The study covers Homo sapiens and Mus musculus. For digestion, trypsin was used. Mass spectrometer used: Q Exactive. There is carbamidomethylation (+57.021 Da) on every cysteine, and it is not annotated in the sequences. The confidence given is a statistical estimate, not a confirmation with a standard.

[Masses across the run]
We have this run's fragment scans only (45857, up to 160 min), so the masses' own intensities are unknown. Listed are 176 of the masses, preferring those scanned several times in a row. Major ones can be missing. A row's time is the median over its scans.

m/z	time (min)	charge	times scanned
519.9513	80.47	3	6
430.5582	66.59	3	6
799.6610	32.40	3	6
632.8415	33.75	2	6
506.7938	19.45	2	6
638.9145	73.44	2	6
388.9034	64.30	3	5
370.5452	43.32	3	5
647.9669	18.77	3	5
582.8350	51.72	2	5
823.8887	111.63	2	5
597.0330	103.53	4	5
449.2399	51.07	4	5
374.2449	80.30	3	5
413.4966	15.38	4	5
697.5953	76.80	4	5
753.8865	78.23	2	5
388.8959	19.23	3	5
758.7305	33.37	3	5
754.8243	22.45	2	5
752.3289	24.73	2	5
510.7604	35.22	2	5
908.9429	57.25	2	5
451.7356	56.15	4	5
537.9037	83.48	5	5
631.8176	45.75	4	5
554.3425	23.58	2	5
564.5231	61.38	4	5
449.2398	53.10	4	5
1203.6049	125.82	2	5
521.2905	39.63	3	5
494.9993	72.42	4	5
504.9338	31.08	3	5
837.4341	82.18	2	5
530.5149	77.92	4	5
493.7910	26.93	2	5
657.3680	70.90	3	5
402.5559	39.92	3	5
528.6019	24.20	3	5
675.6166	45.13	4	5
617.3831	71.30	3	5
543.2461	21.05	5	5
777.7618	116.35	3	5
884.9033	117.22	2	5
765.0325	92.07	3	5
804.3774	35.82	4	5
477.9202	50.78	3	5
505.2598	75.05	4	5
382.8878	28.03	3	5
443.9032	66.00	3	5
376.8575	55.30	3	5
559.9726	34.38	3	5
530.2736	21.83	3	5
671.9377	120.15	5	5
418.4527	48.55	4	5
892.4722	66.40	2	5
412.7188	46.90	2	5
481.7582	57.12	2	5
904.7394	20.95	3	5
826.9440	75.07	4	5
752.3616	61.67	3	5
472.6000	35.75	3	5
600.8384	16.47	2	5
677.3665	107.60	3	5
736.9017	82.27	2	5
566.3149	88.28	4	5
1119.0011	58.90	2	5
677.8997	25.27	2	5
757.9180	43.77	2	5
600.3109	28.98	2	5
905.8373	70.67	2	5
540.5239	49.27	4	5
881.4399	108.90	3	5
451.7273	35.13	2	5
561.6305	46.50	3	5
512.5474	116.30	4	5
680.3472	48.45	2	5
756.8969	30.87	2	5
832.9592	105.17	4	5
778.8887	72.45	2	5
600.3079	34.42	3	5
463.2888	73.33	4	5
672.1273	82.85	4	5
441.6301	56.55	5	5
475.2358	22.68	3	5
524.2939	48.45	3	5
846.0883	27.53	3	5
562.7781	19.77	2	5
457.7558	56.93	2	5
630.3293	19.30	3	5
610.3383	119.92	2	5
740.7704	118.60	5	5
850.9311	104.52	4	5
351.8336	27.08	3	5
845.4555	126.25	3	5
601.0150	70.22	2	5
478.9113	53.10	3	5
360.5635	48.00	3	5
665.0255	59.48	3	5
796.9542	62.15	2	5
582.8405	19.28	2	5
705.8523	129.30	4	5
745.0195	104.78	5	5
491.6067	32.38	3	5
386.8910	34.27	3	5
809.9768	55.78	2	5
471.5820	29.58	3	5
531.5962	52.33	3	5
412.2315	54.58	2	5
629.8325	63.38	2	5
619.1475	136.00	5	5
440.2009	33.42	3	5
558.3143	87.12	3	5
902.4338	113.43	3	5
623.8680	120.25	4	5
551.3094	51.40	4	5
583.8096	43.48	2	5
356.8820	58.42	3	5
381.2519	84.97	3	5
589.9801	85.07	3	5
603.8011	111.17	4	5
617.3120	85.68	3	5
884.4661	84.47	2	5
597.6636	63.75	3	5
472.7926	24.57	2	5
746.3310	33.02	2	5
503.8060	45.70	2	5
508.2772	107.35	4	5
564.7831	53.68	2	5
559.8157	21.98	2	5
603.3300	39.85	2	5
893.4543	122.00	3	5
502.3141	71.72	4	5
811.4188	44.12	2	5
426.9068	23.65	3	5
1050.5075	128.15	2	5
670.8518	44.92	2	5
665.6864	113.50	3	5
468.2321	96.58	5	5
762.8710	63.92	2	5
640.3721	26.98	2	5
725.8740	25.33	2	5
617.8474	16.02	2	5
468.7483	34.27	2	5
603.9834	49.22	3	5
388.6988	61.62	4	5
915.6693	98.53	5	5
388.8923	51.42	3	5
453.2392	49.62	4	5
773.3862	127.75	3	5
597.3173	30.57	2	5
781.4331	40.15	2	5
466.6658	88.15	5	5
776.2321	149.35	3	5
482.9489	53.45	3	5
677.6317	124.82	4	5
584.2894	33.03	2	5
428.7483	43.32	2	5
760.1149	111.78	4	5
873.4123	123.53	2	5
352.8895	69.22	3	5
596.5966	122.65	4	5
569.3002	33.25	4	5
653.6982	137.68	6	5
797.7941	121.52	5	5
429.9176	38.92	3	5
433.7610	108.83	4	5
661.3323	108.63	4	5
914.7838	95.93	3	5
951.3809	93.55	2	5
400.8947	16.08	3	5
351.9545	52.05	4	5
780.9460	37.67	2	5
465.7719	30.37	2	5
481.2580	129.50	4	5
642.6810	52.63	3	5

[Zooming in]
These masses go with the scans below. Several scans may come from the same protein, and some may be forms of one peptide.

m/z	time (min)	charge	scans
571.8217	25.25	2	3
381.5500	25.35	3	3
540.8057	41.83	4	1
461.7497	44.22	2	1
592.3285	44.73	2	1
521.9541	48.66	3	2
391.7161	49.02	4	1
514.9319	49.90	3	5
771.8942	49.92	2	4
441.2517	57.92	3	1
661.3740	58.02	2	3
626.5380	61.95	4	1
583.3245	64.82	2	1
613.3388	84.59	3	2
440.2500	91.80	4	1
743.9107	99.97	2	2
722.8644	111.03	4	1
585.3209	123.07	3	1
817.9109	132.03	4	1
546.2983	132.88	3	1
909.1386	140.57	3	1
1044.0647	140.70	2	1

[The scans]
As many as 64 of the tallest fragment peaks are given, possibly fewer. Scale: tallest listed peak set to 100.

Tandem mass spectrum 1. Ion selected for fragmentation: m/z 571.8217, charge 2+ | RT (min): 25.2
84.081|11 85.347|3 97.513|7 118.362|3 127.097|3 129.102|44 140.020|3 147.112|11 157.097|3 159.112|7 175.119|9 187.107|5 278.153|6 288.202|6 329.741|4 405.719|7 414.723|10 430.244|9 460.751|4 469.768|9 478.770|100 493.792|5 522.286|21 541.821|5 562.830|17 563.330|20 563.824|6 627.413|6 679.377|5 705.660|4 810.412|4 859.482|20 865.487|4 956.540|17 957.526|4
Sequences that fit:
  VSPPKRAEMK - 99%
Source protein: NADH dehydrogenase [ubiquinone] iron-sulfur protein 2, mitochondrial (NDUFS2, O75306)
Fragment ions:
- 147.112: y(1)
- 278.153: y(2)
- 859.482: y(7)
- 430.244: y(7) 2+
- 956.540: y(8)
- 478.770: y(8) 2+
- 522.286: y(9) 2+
- 187.107: b(2)
- 865.487: b(8)
- 129.102: y(1)-H2O
- 469.768: y(8)-H2O 2+
- 159.112: a(2)
- 84.081: imm. K-NH3

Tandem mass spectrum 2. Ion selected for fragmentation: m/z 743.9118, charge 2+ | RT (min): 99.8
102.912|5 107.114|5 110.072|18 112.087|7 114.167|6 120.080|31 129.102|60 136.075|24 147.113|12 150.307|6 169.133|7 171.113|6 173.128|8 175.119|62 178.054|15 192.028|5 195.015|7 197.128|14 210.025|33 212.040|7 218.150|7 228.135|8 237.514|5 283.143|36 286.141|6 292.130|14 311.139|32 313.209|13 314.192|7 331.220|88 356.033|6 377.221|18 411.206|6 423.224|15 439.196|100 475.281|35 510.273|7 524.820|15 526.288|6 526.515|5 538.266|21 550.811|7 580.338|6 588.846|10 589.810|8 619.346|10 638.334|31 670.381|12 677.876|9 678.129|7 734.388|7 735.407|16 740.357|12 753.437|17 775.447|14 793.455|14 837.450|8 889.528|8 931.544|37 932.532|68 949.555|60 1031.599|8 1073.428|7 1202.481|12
Sequences that fit:
  FYQVPVPLPDRR - 99%
Source protein: Small ribosomal subunit protein uS7m (MRPS7, Q9Y2R9)
Fragment ions:
- 175.119: y(1)
- 331.220: y(2)
- 753.437: y(6)
- 377.221: y(6) 2+
- 949.555: y(8)
- 475.281: y(8) 2+
- 524.820: y(9) 2+
- 588.846: y(10) 2+
- 670.381: y(11) 2+
- 311.139: b(2)
- 439.196: b(3)
- 538.266: b(4)
- 734.388: b(6)
- 313.209: y(2)-H2O
- 314.192: y(2)-NH3
- 931.544: y(8)-H2O
- 932.532: y(8)-NH3
- 1031.599: y(9)-NH3
- 580.338: y(10)-NH3 2+
- 283.143: a(2)
- 411.206: a(3)
- 510.273: a(4)
- 735.407: prec-NH3 2+
- 169.133: internal-VP-CO
- 197.128: internal-VP
- 228.135: internal-QV
- 292.130: internal-YQ
- 423.224: internal-PLPD
- 619.346: internal-PVPLPD
- 112.087: imm. R-NH3
- 120.080: imm. F
- 136.075: imm. Y

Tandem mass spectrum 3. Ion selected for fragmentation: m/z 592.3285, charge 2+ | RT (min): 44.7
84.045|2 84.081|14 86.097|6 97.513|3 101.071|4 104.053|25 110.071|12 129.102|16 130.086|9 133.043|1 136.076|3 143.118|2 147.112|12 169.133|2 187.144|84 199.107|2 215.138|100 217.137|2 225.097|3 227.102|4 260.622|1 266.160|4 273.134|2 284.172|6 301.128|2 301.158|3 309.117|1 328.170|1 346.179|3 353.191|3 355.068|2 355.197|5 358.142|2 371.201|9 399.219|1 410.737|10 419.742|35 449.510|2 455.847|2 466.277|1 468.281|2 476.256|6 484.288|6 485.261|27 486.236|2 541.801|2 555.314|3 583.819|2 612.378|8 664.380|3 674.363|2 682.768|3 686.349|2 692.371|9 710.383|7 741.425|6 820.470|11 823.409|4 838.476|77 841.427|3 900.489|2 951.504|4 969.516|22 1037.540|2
Sequences that fit:
  TLMPEKLSHK - 99%
Source protein: Small ribosomal subunit protein uS7m (MRPS7, Q9Y2R9)
Fragment ions:
- 147.112: y(1)
- 284.172: y(2)
- 371.201: y(3)
- 484.288: y(4)
- 612.378: y(5)
- 741.425: y(6)
- 838.476: y(7)
- 419.742: y(7) 2+
- 969.516: y(8)
- 485.261: y(8) 2+
- 541.801: y(9) 2+
- 215.138: b(2)
- 346.179: b(3)
- 900.489: b(8)
- 1037.540: b(9)
- 129.102: y(1)-H2O
- 130.086: y(1)-NH3
- 266.160: y(2)-H2O
- 353.191: y(3)-H2O
- 466.277: y(4)-H2O
- 820.470: y(7)-H2O
- 410.737: y(7)-H2O 2+
- 951.504: y(8)-H2O
- 476.256: y(8)-H2O 2+
- 328.170: b(3)-H2O
- 187.144: a(2)
- 583.819: prec-NH3 2+
- 199.107: internal-PE-CO
- 225.097: internal-SH
- 227.102: internal-PE
- 355.197: internal-PEK
- 358.142: internal-MPE
- 468.281: internal-PEKL
- 486.236: internal-MPEK
- 555.314: internal-PEKLS
- 692.371: internal-PEKLSH
- 84.045: imm. E-H2O
- 84.081: imm. K-NH3
- 86.097: imm. L/I
- 104.053: imm. M
- 110.071: imm. H

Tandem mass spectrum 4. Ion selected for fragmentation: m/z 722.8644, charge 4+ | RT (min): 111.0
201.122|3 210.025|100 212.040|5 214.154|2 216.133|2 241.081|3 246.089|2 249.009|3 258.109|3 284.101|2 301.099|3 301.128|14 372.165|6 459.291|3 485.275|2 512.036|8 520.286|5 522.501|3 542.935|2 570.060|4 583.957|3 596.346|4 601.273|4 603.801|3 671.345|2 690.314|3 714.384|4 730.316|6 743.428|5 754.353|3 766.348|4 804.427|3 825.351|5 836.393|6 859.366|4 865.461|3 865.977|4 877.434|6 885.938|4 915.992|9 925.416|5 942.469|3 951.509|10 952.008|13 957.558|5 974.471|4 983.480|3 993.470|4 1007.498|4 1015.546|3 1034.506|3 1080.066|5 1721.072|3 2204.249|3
Sequences that fit:
  YHAASAEEQATIERNPYTIFHQALK - 99%
Source protein: Small ribosomal subunit protein uS7m (MRPS7, Q9Y2R9)
Fragment ions:
- 459.291: y(4)
- 596.346: y(5)
- 743.428: y(6)
- 957.558: y(8)
- 865.461: y(14) 2+
- 915.992: y(15) 2+
- 951.509: y(16) 2+
- 1015.546: y(17) 2+
- 1080.066: y(18) 2+
- 301.128: b(2)
- 372.165: b(3)
- 601.273: b(6)
- 730.316: b(7)
- 859.366: b(8)
- 836.393: b(15) 2+
- 952.008: y(16) 2+ iso1

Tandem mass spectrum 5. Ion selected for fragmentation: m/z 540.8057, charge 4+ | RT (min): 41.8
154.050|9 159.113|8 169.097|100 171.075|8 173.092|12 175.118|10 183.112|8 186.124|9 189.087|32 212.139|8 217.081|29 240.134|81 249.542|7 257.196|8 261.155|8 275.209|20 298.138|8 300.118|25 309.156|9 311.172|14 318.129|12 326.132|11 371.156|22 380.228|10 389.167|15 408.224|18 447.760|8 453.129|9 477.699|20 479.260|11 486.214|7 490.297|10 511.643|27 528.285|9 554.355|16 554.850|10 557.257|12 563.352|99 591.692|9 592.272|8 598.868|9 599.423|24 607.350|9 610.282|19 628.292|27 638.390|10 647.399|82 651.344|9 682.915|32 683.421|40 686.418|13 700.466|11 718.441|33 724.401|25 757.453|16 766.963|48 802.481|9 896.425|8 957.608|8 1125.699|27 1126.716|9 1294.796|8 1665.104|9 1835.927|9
Sequences that fit:
  SETAPAAPAAPAPAEKTPVKKK - 99%
Source protein: Histone H1.4 (H1-4, P10412)
Fragment ions:
- 275.209: y(2)
- 599.423: y(5)
- 700.466: y(6)
- 957.608: y(8)
- 1125.699: y(10)
- 563.352: y(10) 2+
- 598.868: y(11) 2+
- 647.399: y(12) 2+
- 682.915: y(13) 2+
- 718.441: y(14) 2+
- 766.963: y(15) 2+
- 511.643: y(15) 3+
- 802.481: y(16) 2+
- 217.081: b(2)
- 318.129: b(3)
- 389.167: b(4)
- 486.214: b(5)
- 557.257: b(6)
- 628.292: b(7)
- 257.196: y(2)-H2O
- 638.390: y(12)-H2O 2+
- 300.118: b(3)-H2O
- 371.156: b(4)-H2O
- 610.282: b(7)-H2O
- 189.087: a(2)
- 169.097: internal-AP
- 173.092: internal-TA
- 240.134: internal-APA
- 298.138: internal-PAE
- 311.172: internal-APAA
- 408.224: internal-PAAPA
- 479.260: internal-PAAPAA
- 683.421: y(13) 2+ iso1

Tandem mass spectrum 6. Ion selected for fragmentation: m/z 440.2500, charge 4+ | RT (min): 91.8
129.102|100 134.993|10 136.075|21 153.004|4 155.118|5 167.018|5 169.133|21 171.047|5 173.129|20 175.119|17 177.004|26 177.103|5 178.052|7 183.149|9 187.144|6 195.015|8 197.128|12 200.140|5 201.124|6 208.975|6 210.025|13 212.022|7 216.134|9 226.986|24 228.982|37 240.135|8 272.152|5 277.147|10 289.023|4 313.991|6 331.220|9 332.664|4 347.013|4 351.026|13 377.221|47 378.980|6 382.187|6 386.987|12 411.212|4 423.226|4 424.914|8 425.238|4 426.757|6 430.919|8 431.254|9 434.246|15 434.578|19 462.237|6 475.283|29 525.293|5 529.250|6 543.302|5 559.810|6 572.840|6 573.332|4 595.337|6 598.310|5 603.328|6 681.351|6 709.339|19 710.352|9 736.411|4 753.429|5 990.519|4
Sequences that fit:
  GGRFYQVPVPLPDRR with an M+1 precursor - 90%
Source protein: Small ribosomal subunit protein uS7m (MRPS7, Q9Y2R9)
Fragment ions:
- 175.119: y(1)
- 331.220: y(2)
- 543.302: y(4)
- 272.152: y(4) 2+
- 753.429: y(6)
- 377.221: y(6) 2+
- 426.757: y(7) 2+
- 475.283: y(8) 2+
- 709.339: b(6)
- 525.293: y(4)-H2O
- 736.411: y(6)-NH3
- 681.351: a(6)
- 423.226: internal-PLPD
- 136.075: imm. Y

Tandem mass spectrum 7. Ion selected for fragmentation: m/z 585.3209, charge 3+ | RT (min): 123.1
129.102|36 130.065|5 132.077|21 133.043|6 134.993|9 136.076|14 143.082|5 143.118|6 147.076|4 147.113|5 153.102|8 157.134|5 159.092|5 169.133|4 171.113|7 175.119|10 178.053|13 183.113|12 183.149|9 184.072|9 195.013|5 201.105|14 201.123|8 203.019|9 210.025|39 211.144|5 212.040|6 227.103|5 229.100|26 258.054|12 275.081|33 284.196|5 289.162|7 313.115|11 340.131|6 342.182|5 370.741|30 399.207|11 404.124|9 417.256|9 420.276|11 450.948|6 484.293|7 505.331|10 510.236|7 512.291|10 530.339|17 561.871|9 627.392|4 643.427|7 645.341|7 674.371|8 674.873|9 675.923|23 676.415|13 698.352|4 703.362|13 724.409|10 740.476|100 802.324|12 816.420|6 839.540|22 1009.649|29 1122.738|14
Sequences that fit:
  NCEPMIGLVPILKGGR - 99%
Source protein: Small ribosomal subunit protein uS7m (MRPS7, Q9Y2R9)
Fragment ions:
- 175.119: y(1)
- 289.162: y(3)
- 417.256: y(4)
- 530.339: y(5)
- 643.427: y(6)
- 740.476: y(7)
- 370.741: y(7) 2+
- 839.540: y(8)
- 420.276: y(8) 2+
- 1009.649: y(10)
- 505.331: y(10) 2+
- 1122.738: y(11)
- 561.871: y(11) 2+
- 627.392: y(12) 2+
- 675.923: y(13) 2+
- 450.948: y(13) 3+
- 275.081: b(2)
- 404.124: b(3)
- 802.324: b(7)
- 258.054: b(2)-NH3
- 143.118: internal-IG-CO
- 171.113: internal-IG
- 183.149: internal-PI-CO
- 201.105: internal-PM-CO
- 211.144: internal-PI
- 227.103: internal-EP
- 229.100: internal-PM
- 284.196: internal-IGL
- 342.182: internal-PMI
- 399.207: internal-PMIG
- 512.291: internal-PMIGL
- 133.043: imm. C(cam)

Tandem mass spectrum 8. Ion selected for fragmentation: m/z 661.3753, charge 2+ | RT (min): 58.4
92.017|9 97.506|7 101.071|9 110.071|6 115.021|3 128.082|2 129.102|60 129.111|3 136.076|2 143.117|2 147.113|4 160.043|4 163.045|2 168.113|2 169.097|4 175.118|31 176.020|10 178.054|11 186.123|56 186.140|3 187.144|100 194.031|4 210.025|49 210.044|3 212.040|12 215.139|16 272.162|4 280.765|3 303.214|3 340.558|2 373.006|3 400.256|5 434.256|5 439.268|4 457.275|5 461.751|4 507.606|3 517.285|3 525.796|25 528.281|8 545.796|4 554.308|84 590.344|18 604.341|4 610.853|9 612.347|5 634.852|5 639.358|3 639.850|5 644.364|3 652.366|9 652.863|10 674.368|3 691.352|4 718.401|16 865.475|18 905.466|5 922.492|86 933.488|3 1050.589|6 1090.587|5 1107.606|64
Sequences that fit:
  TIGKGFQGVMKR - 99%
Source protein: Large ribosomal subunit protein uL3m (MRPL3, P09001)
Fragment ions:
- 175.118: y(1)
- 303.214: y(2)
- 434.256: y(3)
- 590.344: y(5)
- 718.401: y(6)
- 865.475: y(7)
- 922.492: y(8)
- 461.751: y(8) 2+
- 1050.589: y(9)
- 525.796: y(9) 2+
- 1107.606: y(10)
- 554.308: y(10) 2+
- 610.853: y(11) 2+
- 215.139: b(2)
- 272.162: b(3)
- 400.256: b(4)
- 457.275: b(5)
- 604.341: b(6)
- 905.466: y(8)-NH3
- 517.285: y(9)-NH3 2+
- 1090.587: y(10)-NH3
- 545.796: y(10)-NH3 2+
- 439.268: b(5)-H2O
- 187.144: a(2)
- 652.366: prec-H2O 2+
- 652.863: prec-NH3 2+
- 186.123: internal-GK
- 101.071: imm. Q

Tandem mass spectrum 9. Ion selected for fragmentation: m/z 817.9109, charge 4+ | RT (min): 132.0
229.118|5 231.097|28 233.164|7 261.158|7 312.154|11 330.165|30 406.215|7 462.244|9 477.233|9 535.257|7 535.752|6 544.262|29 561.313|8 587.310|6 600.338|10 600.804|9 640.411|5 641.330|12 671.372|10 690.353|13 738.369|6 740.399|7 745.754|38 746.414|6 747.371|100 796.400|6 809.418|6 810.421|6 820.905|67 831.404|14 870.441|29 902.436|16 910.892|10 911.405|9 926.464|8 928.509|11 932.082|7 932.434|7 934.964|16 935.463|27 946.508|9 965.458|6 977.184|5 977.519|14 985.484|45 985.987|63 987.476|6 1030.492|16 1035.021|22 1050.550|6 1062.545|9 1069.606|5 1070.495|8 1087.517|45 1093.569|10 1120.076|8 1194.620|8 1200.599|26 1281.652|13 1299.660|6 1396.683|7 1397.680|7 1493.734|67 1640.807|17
Sequences that fit:
  KLTAGEACAQGLVTEVFPDSTFQKEVWTR - 99%
Source protein: Enoyl-CoA delta isomerase 2 (ECI2, O75521)
Fragment ions:
- 462.244: y(3)
- 561.313: y(4)
- 690.353: y(5)
- 946.508: y(7)
- 1093.569: y(8)
- 1194.620: y(9)
- 1281.652: y(10)
- 641.330: y(10) 2+
- 1396.683: y(11)
- 1493.734: y(12)
- 747.371: y(12) 2+
- 1640.807: y(13)
- 820.905: y(13) 2+
- 870.441: y(14) 2+
- 934.964: y(15) 2+
- 985.484: y(16) 2+
- 1035.021: y(17) 2+
- 1120.076: y(19) 2+
- 600.338: b(6)
- 671.372: b(7)
- 831.404: b(8)
- 902.436: b(9)
- 1030.492: b(10)
- 1087.517: b(11)
- 544.262: b(11) 2+
- 1200.599: b(12)
- 600.804: b(12) 2+
- 1299.660: b(13)
- 928.509: y(7)-H2O
- 738.369: y(12)-H2O 2+
- 1070.495: b(11)-NH3
- 535.257: b(11)-H2O 2+
- 535.752: b(11)-NH3 2+
- 985.987: b(19)-NH3 2+
- 229.118: internal-EV
- 231.097: internal-TE
- 312.154: internal-VTE-H2O
- 330.165: internal-VTE
- 477.233: internal-TEVF
- 935.463: y(15) 2+ iso1
- 1397.680: y(11) iso1

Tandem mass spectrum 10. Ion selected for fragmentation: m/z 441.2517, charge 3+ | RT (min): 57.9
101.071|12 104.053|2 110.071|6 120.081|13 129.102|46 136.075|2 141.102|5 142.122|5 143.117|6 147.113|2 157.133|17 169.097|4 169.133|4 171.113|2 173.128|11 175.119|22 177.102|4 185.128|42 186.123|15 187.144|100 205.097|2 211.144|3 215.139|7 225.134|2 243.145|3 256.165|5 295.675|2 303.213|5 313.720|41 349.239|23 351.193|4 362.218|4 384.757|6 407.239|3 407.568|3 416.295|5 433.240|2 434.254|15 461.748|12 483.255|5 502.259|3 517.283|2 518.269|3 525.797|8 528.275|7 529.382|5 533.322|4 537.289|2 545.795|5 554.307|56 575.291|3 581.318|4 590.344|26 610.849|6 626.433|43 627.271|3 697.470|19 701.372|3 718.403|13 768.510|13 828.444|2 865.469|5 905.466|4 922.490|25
The same neutral mass as scan 8, at another charge and at about the same time. Recurring here: scan 8's y(5), y(6), y(7), y(8), y(8) 2+, y(9) 2+, y(10) 2+ and y(11) 2+.
Sequences that fit:
  TIGKGFQGVMKR - 99%
Source protein: Large ribosomal subunit protein uL3m (MRPL3, P09001)
Fragment ions:
- 175.119: y(1)
- 303.213: y(2)
- 434.254: y(3)
- 533.322: y(4)
- 590.344: y(5)
- 295.675: y(5) 2+
- 718.403: y(6)
- 865.469: y(7)
- 433.240: y(7) 2+
- 922.490: y(8)
- 461.748: y(8) 2+
- 525.797: y(9) 2+
- 554.307: y(10) 2+
- 610.849: y(11) 2+
- 407.568: y(11) 3+
- 215.139: b(2)
- 701.372: y(6)-NH3
- 351.193: y(6)-NH3 2+
- 905.466: y(8)-NH3
- 517.283: y(9)-NH3 2+
- 545.795: y(10)-NH3 2+
- 187.144: a(2)
- 143.117: internal-IG-CO
- 171.113: internal-IG
- 177.102: internal-GF-CO
- 186.123: internal-GK
- 205.097: internal-GF
- 243.145: internal-GKG
- 101.071: imm. Q
- 104.053: imm. M
- 120.081: imm. F

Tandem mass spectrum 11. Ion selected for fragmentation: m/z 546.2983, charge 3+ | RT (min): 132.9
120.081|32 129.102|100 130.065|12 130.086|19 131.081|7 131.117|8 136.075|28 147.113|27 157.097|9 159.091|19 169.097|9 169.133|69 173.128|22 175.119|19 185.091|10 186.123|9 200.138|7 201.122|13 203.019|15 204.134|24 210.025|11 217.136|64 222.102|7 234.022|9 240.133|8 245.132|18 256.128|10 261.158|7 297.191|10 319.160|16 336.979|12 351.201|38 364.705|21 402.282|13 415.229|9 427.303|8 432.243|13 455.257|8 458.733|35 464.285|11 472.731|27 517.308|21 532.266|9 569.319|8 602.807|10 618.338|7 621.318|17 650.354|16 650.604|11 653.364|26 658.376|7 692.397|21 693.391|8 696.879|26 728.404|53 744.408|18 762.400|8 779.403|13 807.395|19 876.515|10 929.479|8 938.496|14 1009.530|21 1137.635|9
Sequences that fit:
  IMSPAKATEMLIFGK - 99%
Source protein: Enoyl-CoA delta isomerase 2 (ECI2, O75521)
Fragment ions:
- 147.113: y(1)
- 204.134: y(2)
- 351.201: y(3)
- 464.285: y(4)
- 938.496: y(8)
- 1009.530: y(9)
- 1137.635: y(10)
- 569.319: y(10) 2+
- 653.364: y(12) 2+
- 696.879: y(13) 2+
- 762.400: y(14) 2+
- 245.132: b(2)
- 929.479: b(9)
- 129.102: y(1)-H2O
- 130.086: y(1)-NH3
- 186.123: y(2)-H2O
- 217.136: a(2)
- 256.128: internal-SPA
- 297.191: internal-PAK
- 120.081: imm. F

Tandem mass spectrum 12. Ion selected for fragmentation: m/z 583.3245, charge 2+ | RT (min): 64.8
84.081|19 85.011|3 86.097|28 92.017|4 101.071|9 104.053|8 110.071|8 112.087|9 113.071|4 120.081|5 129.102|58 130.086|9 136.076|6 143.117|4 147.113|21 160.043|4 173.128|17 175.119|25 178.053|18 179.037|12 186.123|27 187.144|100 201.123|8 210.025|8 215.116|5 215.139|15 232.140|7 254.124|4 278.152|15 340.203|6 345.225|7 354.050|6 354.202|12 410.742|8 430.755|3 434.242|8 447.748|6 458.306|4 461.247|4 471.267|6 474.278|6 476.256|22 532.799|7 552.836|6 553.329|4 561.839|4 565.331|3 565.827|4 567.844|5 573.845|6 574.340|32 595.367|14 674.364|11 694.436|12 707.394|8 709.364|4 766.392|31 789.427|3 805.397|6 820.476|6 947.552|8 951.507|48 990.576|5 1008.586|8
Relative to scan 10, this peptide measures about 156.10 Da lighter. Recurring here: scan 10's b(2). Moved by the same mass: that scan's y(2) to 147.113 (y(1) here), y(3) to 278.152 (y(2) here), y(5) to 434.242 (y(4) here), y(7) to 709.364 (y(6) here), y(8) to 766.392 (y(7) here).
Sequences that fit:
  TIGKGFQGVMK - 99%
Source protein: Large ribosomal subunit protein uL3m (MRPL3, P09001)
Fragment ions:
- 147.113: y(1)
- 278.152: y(2)
- 434.242: y(4)
- 709.364: y(6)
- 766.392: y(7)
- 447.748: y(8) 2+
- 951.507: y(9)
- 476.256: y(9) 2+
- 532.799: y(10) 2+
- 215.139: b(2)
- 789.427: b(8)
- 129.102: y(1)-H2O
- 130.086: y(1)-NH3
- 187.144: a(2)
- 186.123: internal-GK
- 461.247: internal-KGFQ
- 84.081: imm. K-NH3
- 86.097: imm. L/I
- 101.071: imm. Q
- 104.053: imm. M
- 120.081: imm. F
Likely also present: SLNRVHLLGR (2+, m/z 582.85): y(1) 175.119, b(2) 201.123, y(2) 232.140, y(3) 345.225, y(4) 458.306, b(4) 471.267, y(5) 595.367, y(6) 694.436, b(6) 707.394, b(7) 820.476, b(9) 990.576

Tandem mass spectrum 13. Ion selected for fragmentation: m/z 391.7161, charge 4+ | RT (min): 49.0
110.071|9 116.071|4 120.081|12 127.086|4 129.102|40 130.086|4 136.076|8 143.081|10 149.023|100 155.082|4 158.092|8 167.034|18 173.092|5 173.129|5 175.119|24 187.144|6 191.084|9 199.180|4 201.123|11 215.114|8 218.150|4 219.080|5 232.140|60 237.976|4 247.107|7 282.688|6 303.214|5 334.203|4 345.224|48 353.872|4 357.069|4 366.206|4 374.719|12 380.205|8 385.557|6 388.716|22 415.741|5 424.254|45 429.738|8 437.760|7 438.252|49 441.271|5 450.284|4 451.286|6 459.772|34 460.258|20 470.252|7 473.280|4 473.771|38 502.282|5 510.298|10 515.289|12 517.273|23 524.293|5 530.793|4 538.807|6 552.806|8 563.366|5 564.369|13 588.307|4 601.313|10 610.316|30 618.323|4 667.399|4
Sequences that fit:
  THRRPGAVATGDIGR - 99%
Source protein: Large ribosomal subunit protein uL3m (MRPL3, P09001)
Fragment ions:
- 175.119: y(1)
- 232.140: y(2)
- 345.224: y(3)
- 517.273: y(5)
- 618.323: y(6)
- 388.716: b(7) 2+
- 438.252: b(8) 2+
- 473.771: b(9) 2+
- 524.293: b(10) 2+
- 552.806: b(11) 2+
- 610.316: b(12) 2+
- 158.092: y(1)-NH3
- 215.114: y(2)-NH3
- 380.205: b(7)-NH3 2+
- 429.738: b(8)-NH3 2+
- 515.289: b(10)-H2O 2+
- 601.313: b(12)-H2O 2+
- 127.086: internal-PG-CO
- 155.082: internal-PG
- 173.092: internal-AT
- 110.071: imm. H

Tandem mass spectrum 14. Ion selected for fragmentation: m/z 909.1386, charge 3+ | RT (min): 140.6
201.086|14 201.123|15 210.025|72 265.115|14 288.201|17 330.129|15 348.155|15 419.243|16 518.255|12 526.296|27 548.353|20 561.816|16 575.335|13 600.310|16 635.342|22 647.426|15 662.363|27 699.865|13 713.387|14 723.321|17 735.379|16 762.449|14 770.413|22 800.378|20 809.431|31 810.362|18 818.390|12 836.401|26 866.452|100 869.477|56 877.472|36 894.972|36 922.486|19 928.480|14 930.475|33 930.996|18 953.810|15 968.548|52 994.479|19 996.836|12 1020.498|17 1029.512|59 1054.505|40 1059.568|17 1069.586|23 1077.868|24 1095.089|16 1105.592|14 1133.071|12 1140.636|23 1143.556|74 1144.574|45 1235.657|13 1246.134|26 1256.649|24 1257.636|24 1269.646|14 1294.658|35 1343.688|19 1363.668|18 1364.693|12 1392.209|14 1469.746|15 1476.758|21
Sequences that fit:
  NRTIDIGVVTAEEALNYGFSGVMLR - 99%
Source protein: NADH dehydrogenase [ubiquinone] iron-sulfur protein 2, mitochondrial (NDUFS2, O75306)
Fragment ions:
- 288.201: y(2)
- 419.243: y(3)
- 575.335: y(5)
- 662.363: y(6)
- 809.431: y(7)
- 866.452: y(8)
- 1029.512: y(9)
- 1143.556: y(10)
- 1256.649: y(11)
- 600.310: b(5)
- 713.387: b(6)
- 770.413: b(7)
- 869.477: b(8)
- 968.548: b(9)
- 1069.586: b(10)
- 1140.636: b(11)
- 635.342: b(12) 2+
- 699.865: b(13) 2+
- 1469.746: b(14)
- 735.379: b(14) 2+
- 930.475: b(17) 2+
- 526.296: b(10)-H2O 2+
- 561.816: b(11)-H2O 2+
- 201.086: internal-AE
- 201.123: internal-VT
- 330.129: internal-AEE

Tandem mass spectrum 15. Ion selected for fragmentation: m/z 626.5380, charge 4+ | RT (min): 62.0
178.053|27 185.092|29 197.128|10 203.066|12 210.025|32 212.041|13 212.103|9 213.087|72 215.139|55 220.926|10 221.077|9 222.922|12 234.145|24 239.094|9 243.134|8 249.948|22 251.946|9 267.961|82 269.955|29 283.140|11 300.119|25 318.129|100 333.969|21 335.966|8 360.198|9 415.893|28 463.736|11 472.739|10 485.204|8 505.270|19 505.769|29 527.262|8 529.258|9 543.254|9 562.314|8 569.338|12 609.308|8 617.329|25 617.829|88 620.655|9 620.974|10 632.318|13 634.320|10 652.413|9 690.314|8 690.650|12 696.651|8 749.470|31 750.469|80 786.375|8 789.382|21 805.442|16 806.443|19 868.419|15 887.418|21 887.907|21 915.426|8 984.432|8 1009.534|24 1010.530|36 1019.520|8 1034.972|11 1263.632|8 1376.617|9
Sequences that fit:
  EQREKDSVMSAN[Deamidated]GKPDPDTVPDS - 80%
  other - 20%
Source protein: Large ribosomal subunit protein uL10m (MRPL10, Q7Z7H8), if the peptide is right
Fragment ions:
- 221.077: y(2)
- 318.129: y(3)
- 543.254: b(4)
- 786.375: b(6)
- 1376.617: b(12)
- 887.418: b(16) 2+
- 203.066: y(2)-H2O
- 300.119: y(3)-H2O
- 984.432: b(18)-H2O 2+
- 1034.972: b(19)-H2O 2+

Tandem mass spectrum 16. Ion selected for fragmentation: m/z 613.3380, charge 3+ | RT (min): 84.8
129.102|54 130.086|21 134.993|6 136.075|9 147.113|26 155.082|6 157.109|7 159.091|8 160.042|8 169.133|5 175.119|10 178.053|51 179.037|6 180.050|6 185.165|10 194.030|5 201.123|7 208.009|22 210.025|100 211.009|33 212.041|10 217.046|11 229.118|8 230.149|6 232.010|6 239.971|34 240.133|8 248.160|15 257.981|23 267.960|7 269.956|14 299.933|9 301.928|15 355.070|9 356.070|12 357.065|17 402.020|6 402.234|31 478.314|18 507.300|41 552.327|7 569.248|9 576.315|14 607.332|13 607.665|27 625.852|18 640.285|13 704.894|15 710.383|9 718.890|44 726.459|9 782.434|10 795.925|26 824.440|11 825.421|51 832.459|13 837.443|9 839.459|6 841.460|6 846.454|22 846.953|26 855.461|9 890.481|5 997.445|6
Sequences that fit:
  RPGAVATGDIGRVWPGTK - 99%
Source protein: Large ribosomal subunit protein uL3m (MRPL3, P09001)
Fragment ions:
- 147.113: y(1)
- 248.160: y(2)
- 402.234: y(4)
- 507.300: y(9) 2+
- 841.460: y(17) 2+
- 552.327: b(6)
- 710.383: b(8)
- 825.421: b(9)
- 576.315: b(12) 2+
- 625.852: b(13) 2+
- 718.890: b(14) 2+
- 795.925: b(16) 2+
- 846.454: b(17) 2+
- 129.102: y(1)-H2O
- 130.086: y(1)-NH3
- 230.149: y(2)-H2O
- 832.459: y(17)-H2O 2+
- 837.443: b(17)-H2O 2+
- 607.332: prec-H2O 3+
- 607.665: prec-NH3 3+
- 159.091: imm. W
- 846.953: b(17) 2+ iso1

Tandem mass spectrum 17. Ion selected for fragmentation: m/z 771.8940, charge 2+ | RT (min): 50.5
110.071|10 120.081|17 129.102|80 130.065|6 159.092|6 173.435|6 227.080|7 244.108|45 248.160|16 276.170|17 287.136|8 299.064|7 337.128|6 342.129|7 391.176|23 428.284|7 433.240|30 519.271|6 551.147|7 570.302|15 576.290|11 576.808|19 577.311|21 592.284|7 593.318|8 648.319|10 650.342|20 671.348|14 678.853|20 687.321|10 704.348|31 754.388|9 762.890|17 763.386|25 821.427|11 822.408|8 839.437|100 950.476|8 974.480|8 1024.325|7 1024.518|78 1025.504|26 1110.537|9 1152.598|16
Sequences that fit:
  WGFKGQPATHGQTK - 99%
Source protein: Large ribosomal subunit protein uL3m (MRPL3, P09001)
Fragment ions:
- 248.160: y(2)
- 433.240: y(4)
- 570.302: y(5)
- 671.348: y(6)
- 839.437: y(8)
- 1024.518: y(10)
- 1152.598: y(11)
- 576.808: y(11) 2+
- 650.342: y(12) 2+
- 678.853: y(13) 2+
- 244.108: b(2)
- 391.176: b(3)
- 519.271: b(4)
- 576.290: b(5)
- 704.348: b(6)
- 1110.537: b(10)
- 648.319: b(12) 2+
- 129.102: y(1)-H2O
- 821.427: y(8)-H2O
- 822.408: y(8)-NH3
- 950.476: y(9)-NH3
- 687.321: b(6)-NH3
- 762.890: prec-H2O 2+
- 763.386: prec-NH3 2+
- 276.170: internal-FK
- 287.136: internal-GQT
- 592.284: internal-PATHGQ
- 110.071: imm. H
- 120.081: imm. F
- 159.092: imm. W
- 577.311: y(11) 2+ iso1

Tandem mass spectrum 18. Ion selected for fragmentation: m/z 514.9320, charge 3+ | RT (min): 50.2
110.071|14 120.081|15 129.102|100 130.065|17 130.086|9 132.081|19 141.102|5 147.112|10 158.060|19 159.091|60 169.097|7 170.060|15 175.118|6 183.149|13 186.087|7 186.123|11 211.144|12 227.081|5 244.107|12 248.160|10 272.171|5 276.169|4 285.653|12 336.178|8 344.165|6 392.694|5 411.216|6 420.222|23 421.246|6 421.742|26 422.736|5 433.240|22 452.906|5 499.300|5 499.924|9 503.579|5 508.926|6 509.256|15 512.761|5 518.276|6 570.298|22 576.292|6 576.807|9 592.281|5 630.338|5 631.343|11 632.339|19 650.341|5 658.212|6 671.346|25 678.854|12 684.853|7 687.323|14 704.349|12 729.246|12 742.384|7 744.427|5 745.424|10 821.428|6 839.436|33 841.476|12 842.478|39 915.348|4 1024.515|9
Same neutral mass as scan 17, in a different charge state and at about the same time. Shared peaks include that scan's y(4), y(5), y(6), y(8), y(10), y(11) 2+, y(12) 2+ and y(13) 2+.
Sequences that fit:
  WGFKGQPATHGQTK - 99%
Source protein: Large ribosomal subunit protein uL3m (MRPL3, P09001)
Fragment ions:
- 147.112: y(1)
- 248.160: y(2)
- 433.240: y(4)
- 570.298: y(5)
- 285.653: y(5) 2+
- 671.346: y(6)
- 336.178: y(6) 2+
- 742.384: y(7)
- 839.436: y(8)
- 420.222: y(8) 2+
- 1024.515: y(10)
- 512.761: y(10) 2+
- 576.807: y(11) 2+
- 650.341: y(12) 2+
- 678.854: y(13) 2+
- 452.906: y(13) 3+
- 244.107: b(2)
- 576.292: b(5)
- 704.349: b(6)
- 129.102: y(1)-H2O
- 130.086: y(1)-NH3
- 821.428: y(8)-H2O
- 411.216: y(8)-H2O 2+
- 687.323: b(6)-NH3
- 344.165: b(6)-NH3 2+
- 392.694: b(7)-NH3 2+
- 508.926: prec-H2O 3+
- 509.256: prec-NH3 3+
- 141.102: internal-PA-CO
- 169.097: internal-PA
- 186.087: internal-GQ
- 186.123: internal-KG
- 276.169: internal-FK
- 592.281: internal-PATHGQ
- 110.071: imm. H
- 120.081: imm. F
- 159.091: imm. W

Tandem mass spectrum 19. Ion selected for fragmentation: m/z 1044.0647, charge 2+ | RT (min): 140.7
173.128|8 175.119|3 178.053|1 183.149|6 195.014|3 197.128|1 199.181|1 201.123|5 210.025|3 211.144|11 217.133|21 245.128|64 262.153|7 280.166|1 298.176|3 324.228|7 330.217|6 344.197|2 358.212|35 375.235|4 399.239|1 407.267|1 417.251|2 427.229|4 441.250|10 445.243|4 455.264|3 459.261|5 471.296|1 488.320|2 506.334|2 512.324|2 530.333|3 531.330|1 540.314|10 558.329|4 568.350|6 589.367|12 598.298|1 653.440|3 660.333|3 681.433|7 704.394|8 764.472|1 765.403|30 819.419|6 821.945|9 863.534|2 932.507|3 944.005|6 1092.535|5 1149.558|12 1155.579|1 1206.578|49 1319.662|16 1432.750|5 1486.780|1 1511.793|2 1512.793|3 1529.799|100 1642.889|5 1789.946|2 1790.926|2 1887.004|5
Sequences that fit:
  TVPFLPLLGGCIDDTILSR - 99%
Source protein: Large ribosomal subunit protein uL10m (MRPL10, Q7Z7H8)
Fragment ions:
- 175.119: y(1)
- 262.153: y(2)
- 375.235: y(3)
- 488.320: y(4)
- 589.367: y(5)
- 704.394: y(6)
- 819.419: y(7)
- 932.507: y(8)
- 1092.535: y(9)
- 1149.558: y(10)
- 1206.578: y(11)
- 1319.662: y(12)
- 660.333: y(12) 2+
- 1432.750: y(13)
- 1529.799: y(14)
- 765.403: y(14) 2+
- 1642.889: y(15)
- 821.945: y(15) 2+
- 1789.946: y(16)
- 1887.004: y(17)
- 944.005: y(17) 2+
- 201.123: b(2)
- 298.176: b(3)
- 445.243: b(4)
- 558.329: b(5)
- 358.212: y(3)-NH3
- 471.296: y(4)-NH3
- 1511.793: y(14)-H2O
- 280.166: b(3)-H2O
- 427.229: b(4)-H2O
- 540.314: b(5)-H2O
- 863.534: b(8)-H2O
- 173.128: a(2)
- 417.251: a(4)
- 530.333: a(5)
- 183.149: internal-LP-CO
- 197.128: internal-VP
- 211.144: internal-LP
- 217.133: internal-PF-CO
- 245.128: internal-PF
- 324.228: internal-LPL
- 344.197: internal-VPF
- 455.264: internal-PFLP
- 568.350: internal-PFLPL
- 598.298: internal-PLLGGC
- 681.433: internal-PFLPLL
- 1512.793: y(14)-H2O iso1

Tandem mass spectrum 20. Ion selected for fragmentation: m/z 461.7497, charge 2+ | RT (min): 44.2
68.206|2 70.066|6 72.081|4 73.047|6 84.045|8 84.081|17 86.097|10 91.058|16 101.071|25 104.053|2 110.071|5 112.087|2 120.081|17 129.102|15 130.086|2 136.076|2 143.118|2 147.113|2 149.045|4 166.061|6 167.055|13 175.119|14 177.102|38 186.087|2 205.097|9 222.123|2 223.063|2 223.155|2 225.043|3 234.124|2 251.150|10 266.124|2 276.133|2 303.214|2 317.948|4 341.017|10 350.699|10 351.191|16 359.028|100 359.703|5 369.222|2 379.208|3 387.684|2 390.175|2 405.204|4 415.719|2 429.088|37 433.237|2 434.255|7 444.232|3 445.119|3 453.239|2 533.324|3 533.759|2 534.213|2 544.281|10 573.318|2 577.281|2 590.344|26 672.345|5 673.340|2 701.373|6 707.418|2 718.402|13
Against scan 10, this peptide measures about 399.25 Da lighter. Shared peaks include scan 10's y(1), y(2), y(3), y(4), y(5), y(6) and y(7) 2+.
Sequences that fit:
  GFQGVMKR - 99%
Source protein: Large ribosomal subunit protein uL3m (MRPL3, P09001)
Fragment ions:
- 175.119: y(1)
- 303.214: y(2)
- 434.255: y(3)
- 533.324: y(4)
- 590.344: y(5)
- 718.402: y(6)
- 359.703: y(6) 2+
- 433.237: y(7) 2+
- 205.097: b(2)
- 390.175: b(4)
- 573.318: y(5)-NH3
- 701.373: y(6)-NH3
- 351.191: y(6)-NH3 2+
- 177.102: a(2)
- 453.239: prec-NH3 2+
- 72.081: imm. V
- 84.045: imm. Q-NH3
- 84.081: imm. K-NH3
- 101.071: imm. Q
- 104.053: imm. M
- 112.087: imm. R-NH3
- 120.081: imm. F

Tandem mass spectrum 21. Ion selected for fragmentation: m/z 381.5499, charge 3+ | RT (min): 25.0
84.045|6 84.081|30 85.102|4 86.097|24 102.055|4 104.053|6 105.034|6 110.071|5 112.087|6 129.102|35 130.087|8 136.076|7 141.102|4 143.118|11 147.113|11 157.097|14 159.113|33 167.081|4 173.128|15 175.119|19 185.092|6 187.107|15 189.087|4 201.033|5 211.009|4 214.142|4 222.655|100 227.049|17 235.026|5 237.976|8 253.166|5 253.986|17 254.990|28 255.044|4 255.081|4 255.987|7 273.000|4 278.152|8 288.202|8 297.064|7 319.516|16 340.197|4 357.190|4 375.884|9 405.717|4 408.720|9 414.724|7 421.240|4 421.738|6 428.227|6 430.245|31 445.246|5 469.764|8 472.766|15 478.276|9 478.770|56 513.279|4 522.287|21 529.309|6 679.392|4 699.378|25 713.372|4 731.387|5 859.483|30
Same neutral mass as scan 1, in a different charge state and at about the same time. Shared peaks include scan 1's b(2), y(1), y(2), y(7), y(7) 2+, y(8) 2+ and y(9) 2+.
Sequences that fit:
  VSPPKRAEMK - 99%
Source protein: NADH dehydrogenase [ubiquinone] iron-sulfur protein 2, mitochondrial (NDUFS2, O75306)
Fragment ions:
- 147.113: y(1)
- 278.152: y(2)
- 859.483: y(7)
- 430.245: y(7) 2+
- 478.770: y(8) 2+
- 319.516: y(8) 3+
- 522.287: y(9) 2+
- 187.107: b(2)
- 129.102: y(1)-H2O
- 130.087: y(1)-NH3
- 421.240: y(7)-H2O 2+
- 469.764: y(8)-H2O 2+
- 513.279: y(9)-H2O 2+
- 159.113: a(2)
- 357.190: internal-RAE
- 679.392: internal-PPKRAE
- 713.372: internal-PKRAEM
- 84.045: imm. E-H2O
- 84.081: imm. K-NH3
- 102.055: imm. E
- 104.053: imm. M
- 112.087: imm. R-NH3

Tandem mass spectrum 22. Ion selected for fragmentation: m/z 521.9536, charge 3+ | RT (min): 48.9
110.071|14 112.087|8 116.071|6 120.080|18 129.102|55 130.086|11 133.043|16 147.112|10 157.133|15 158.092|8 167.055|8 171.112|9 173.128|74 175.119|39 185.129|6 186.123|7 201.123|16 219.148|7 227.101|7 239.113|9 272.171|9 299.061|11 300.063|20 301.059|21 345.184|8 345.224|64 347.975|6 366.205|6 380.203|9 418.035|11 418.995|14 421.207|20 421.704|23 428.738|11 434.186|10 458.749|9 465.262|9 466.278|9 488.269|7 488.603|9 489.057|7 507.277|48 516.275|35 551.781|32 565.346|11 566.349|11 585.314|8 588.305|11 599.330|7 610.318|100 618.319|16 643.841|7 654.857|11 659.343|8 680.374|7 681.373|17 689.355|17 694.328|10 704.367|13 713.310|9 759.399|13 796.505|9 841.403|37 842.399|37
The same neutral mass as scan 13, in a different charge state and at about the same time. The peaks in common include scan 13's b(12) 2+, y(1), y(3) and y(6).
Sequences that fit:
  THRRPGAVATGDIGR - 99%
Source protein: Large ribosomal subunit protein uL3m (MRPL3, P09001)
Fragment ions:
- 175.119: y(1)
- 345.224: y(3)
- 618.319: y(6)
- 689.355: y(7)
- 345.184: y(7) 2+
- 458.749: y(10) 2+
- 507.277: y(11) 2+
- 488.269: y(14) 3+
- 239.113: b(2)
- 610.318: b(12) 2+
- 158.092: y(1)-NH3
- 654.857: y(13)-NH3 2+
- 759.399: b(7)-NH3
- 380.203: b(7)-NH3 2+
- 465.262: b(9)-NH3 2+
- 516.275: prec-NH3 3+
- 110.071: imm. H
- 112.087: imm. R-NH3
- 488.603: y(14) 3+ iso1

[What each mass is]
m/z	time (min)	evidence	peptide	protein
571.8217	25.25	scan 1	VSPPKRAEMK	NDUFS2
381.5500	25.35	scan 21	VSPPKRAEMK	NDUFS2
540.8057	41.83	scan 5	SETAPAAPAAPAPAEKTPVKKK	H1-4
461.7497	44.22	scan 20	GFQGVMKR	MRPL3
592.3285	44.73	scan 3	TLMPEKLSHK	MRPS7
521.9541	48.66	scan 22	THRRPGAVATGDIGR	MRPL3
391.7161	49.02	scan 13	THRRPGAVATGDIGR	MRPL3
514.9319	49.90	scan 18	WGFKGQPATHGQTK	MRPL3
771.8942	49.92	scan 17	WGFKGQPATHGQTK	MRPL3
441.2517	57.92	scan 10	TIGKGFQGVMKR	MRPL3
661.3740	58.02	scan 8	TIGKGFQGVMKR	MRPL3
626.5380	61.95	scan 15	EQREKDSVMSAN[Deamidated]GKPDPDTVPDS (uncertain)	MRPL10, if the peptide is right
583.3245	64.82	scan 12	TIGKGFQGVMK	MRPL3
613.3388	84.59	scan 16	RPGAVATGDIGRVWPGTK	MRPL3
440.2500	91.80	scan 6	GGRFYQVPVPLPDRR with an M+1 precursor	MRPS7
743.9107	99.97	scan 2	FYQVPVPLPDRR	MRPS7
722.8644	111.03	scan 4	YHAASAEEQATIERNPYTIFHQALK	MRPS7
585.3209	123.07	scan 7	NCEPMIGLVPILKGGR	MRPS7
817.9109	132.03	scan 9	KLTAGEACAQGLVTEVFPDSTFQKEVWTR	ECI2
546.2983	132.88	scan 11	IMSPAKATEMLIFGK	ECI2
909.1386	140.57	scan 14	NRTIDIGVVTAEEALNYGFSGVMLR	NDUFS2
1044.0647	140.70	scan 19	TVPFLPLLGGCIDDTILSR	MRPL10

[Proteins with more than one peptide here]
- Scans 1, 14 and 21: 2 peptides of NADH dehydrogenase [ubiquinone] iron-sulfur protein 2, mitochondrial (NDUFS2, O75306). These scans cover residues 270-294 and 363-372 of its 463 residues.
- Scans 2, 3, 4, 6 and 7: 5 peptides of Small ribosomal subunit protein uS7m (MRPS7, Q9Y2R9). These scans cover residues 126-178 and 199-208 of its 242 residues.
- Scans 8, 10, 12, 13, 16, 17, 18, 20 and 22: 6 peptides of Large ribosomal subunit protein uL3m (MRPL3, P09001). These scans cover residues 210-256 of its 348 residues.
- Scans 9 and 11: 2 peptides of Enoyl-CoA delta isomerase 2 (ECI2, O75521). These scans cover residues 290-333 of its 394 residues.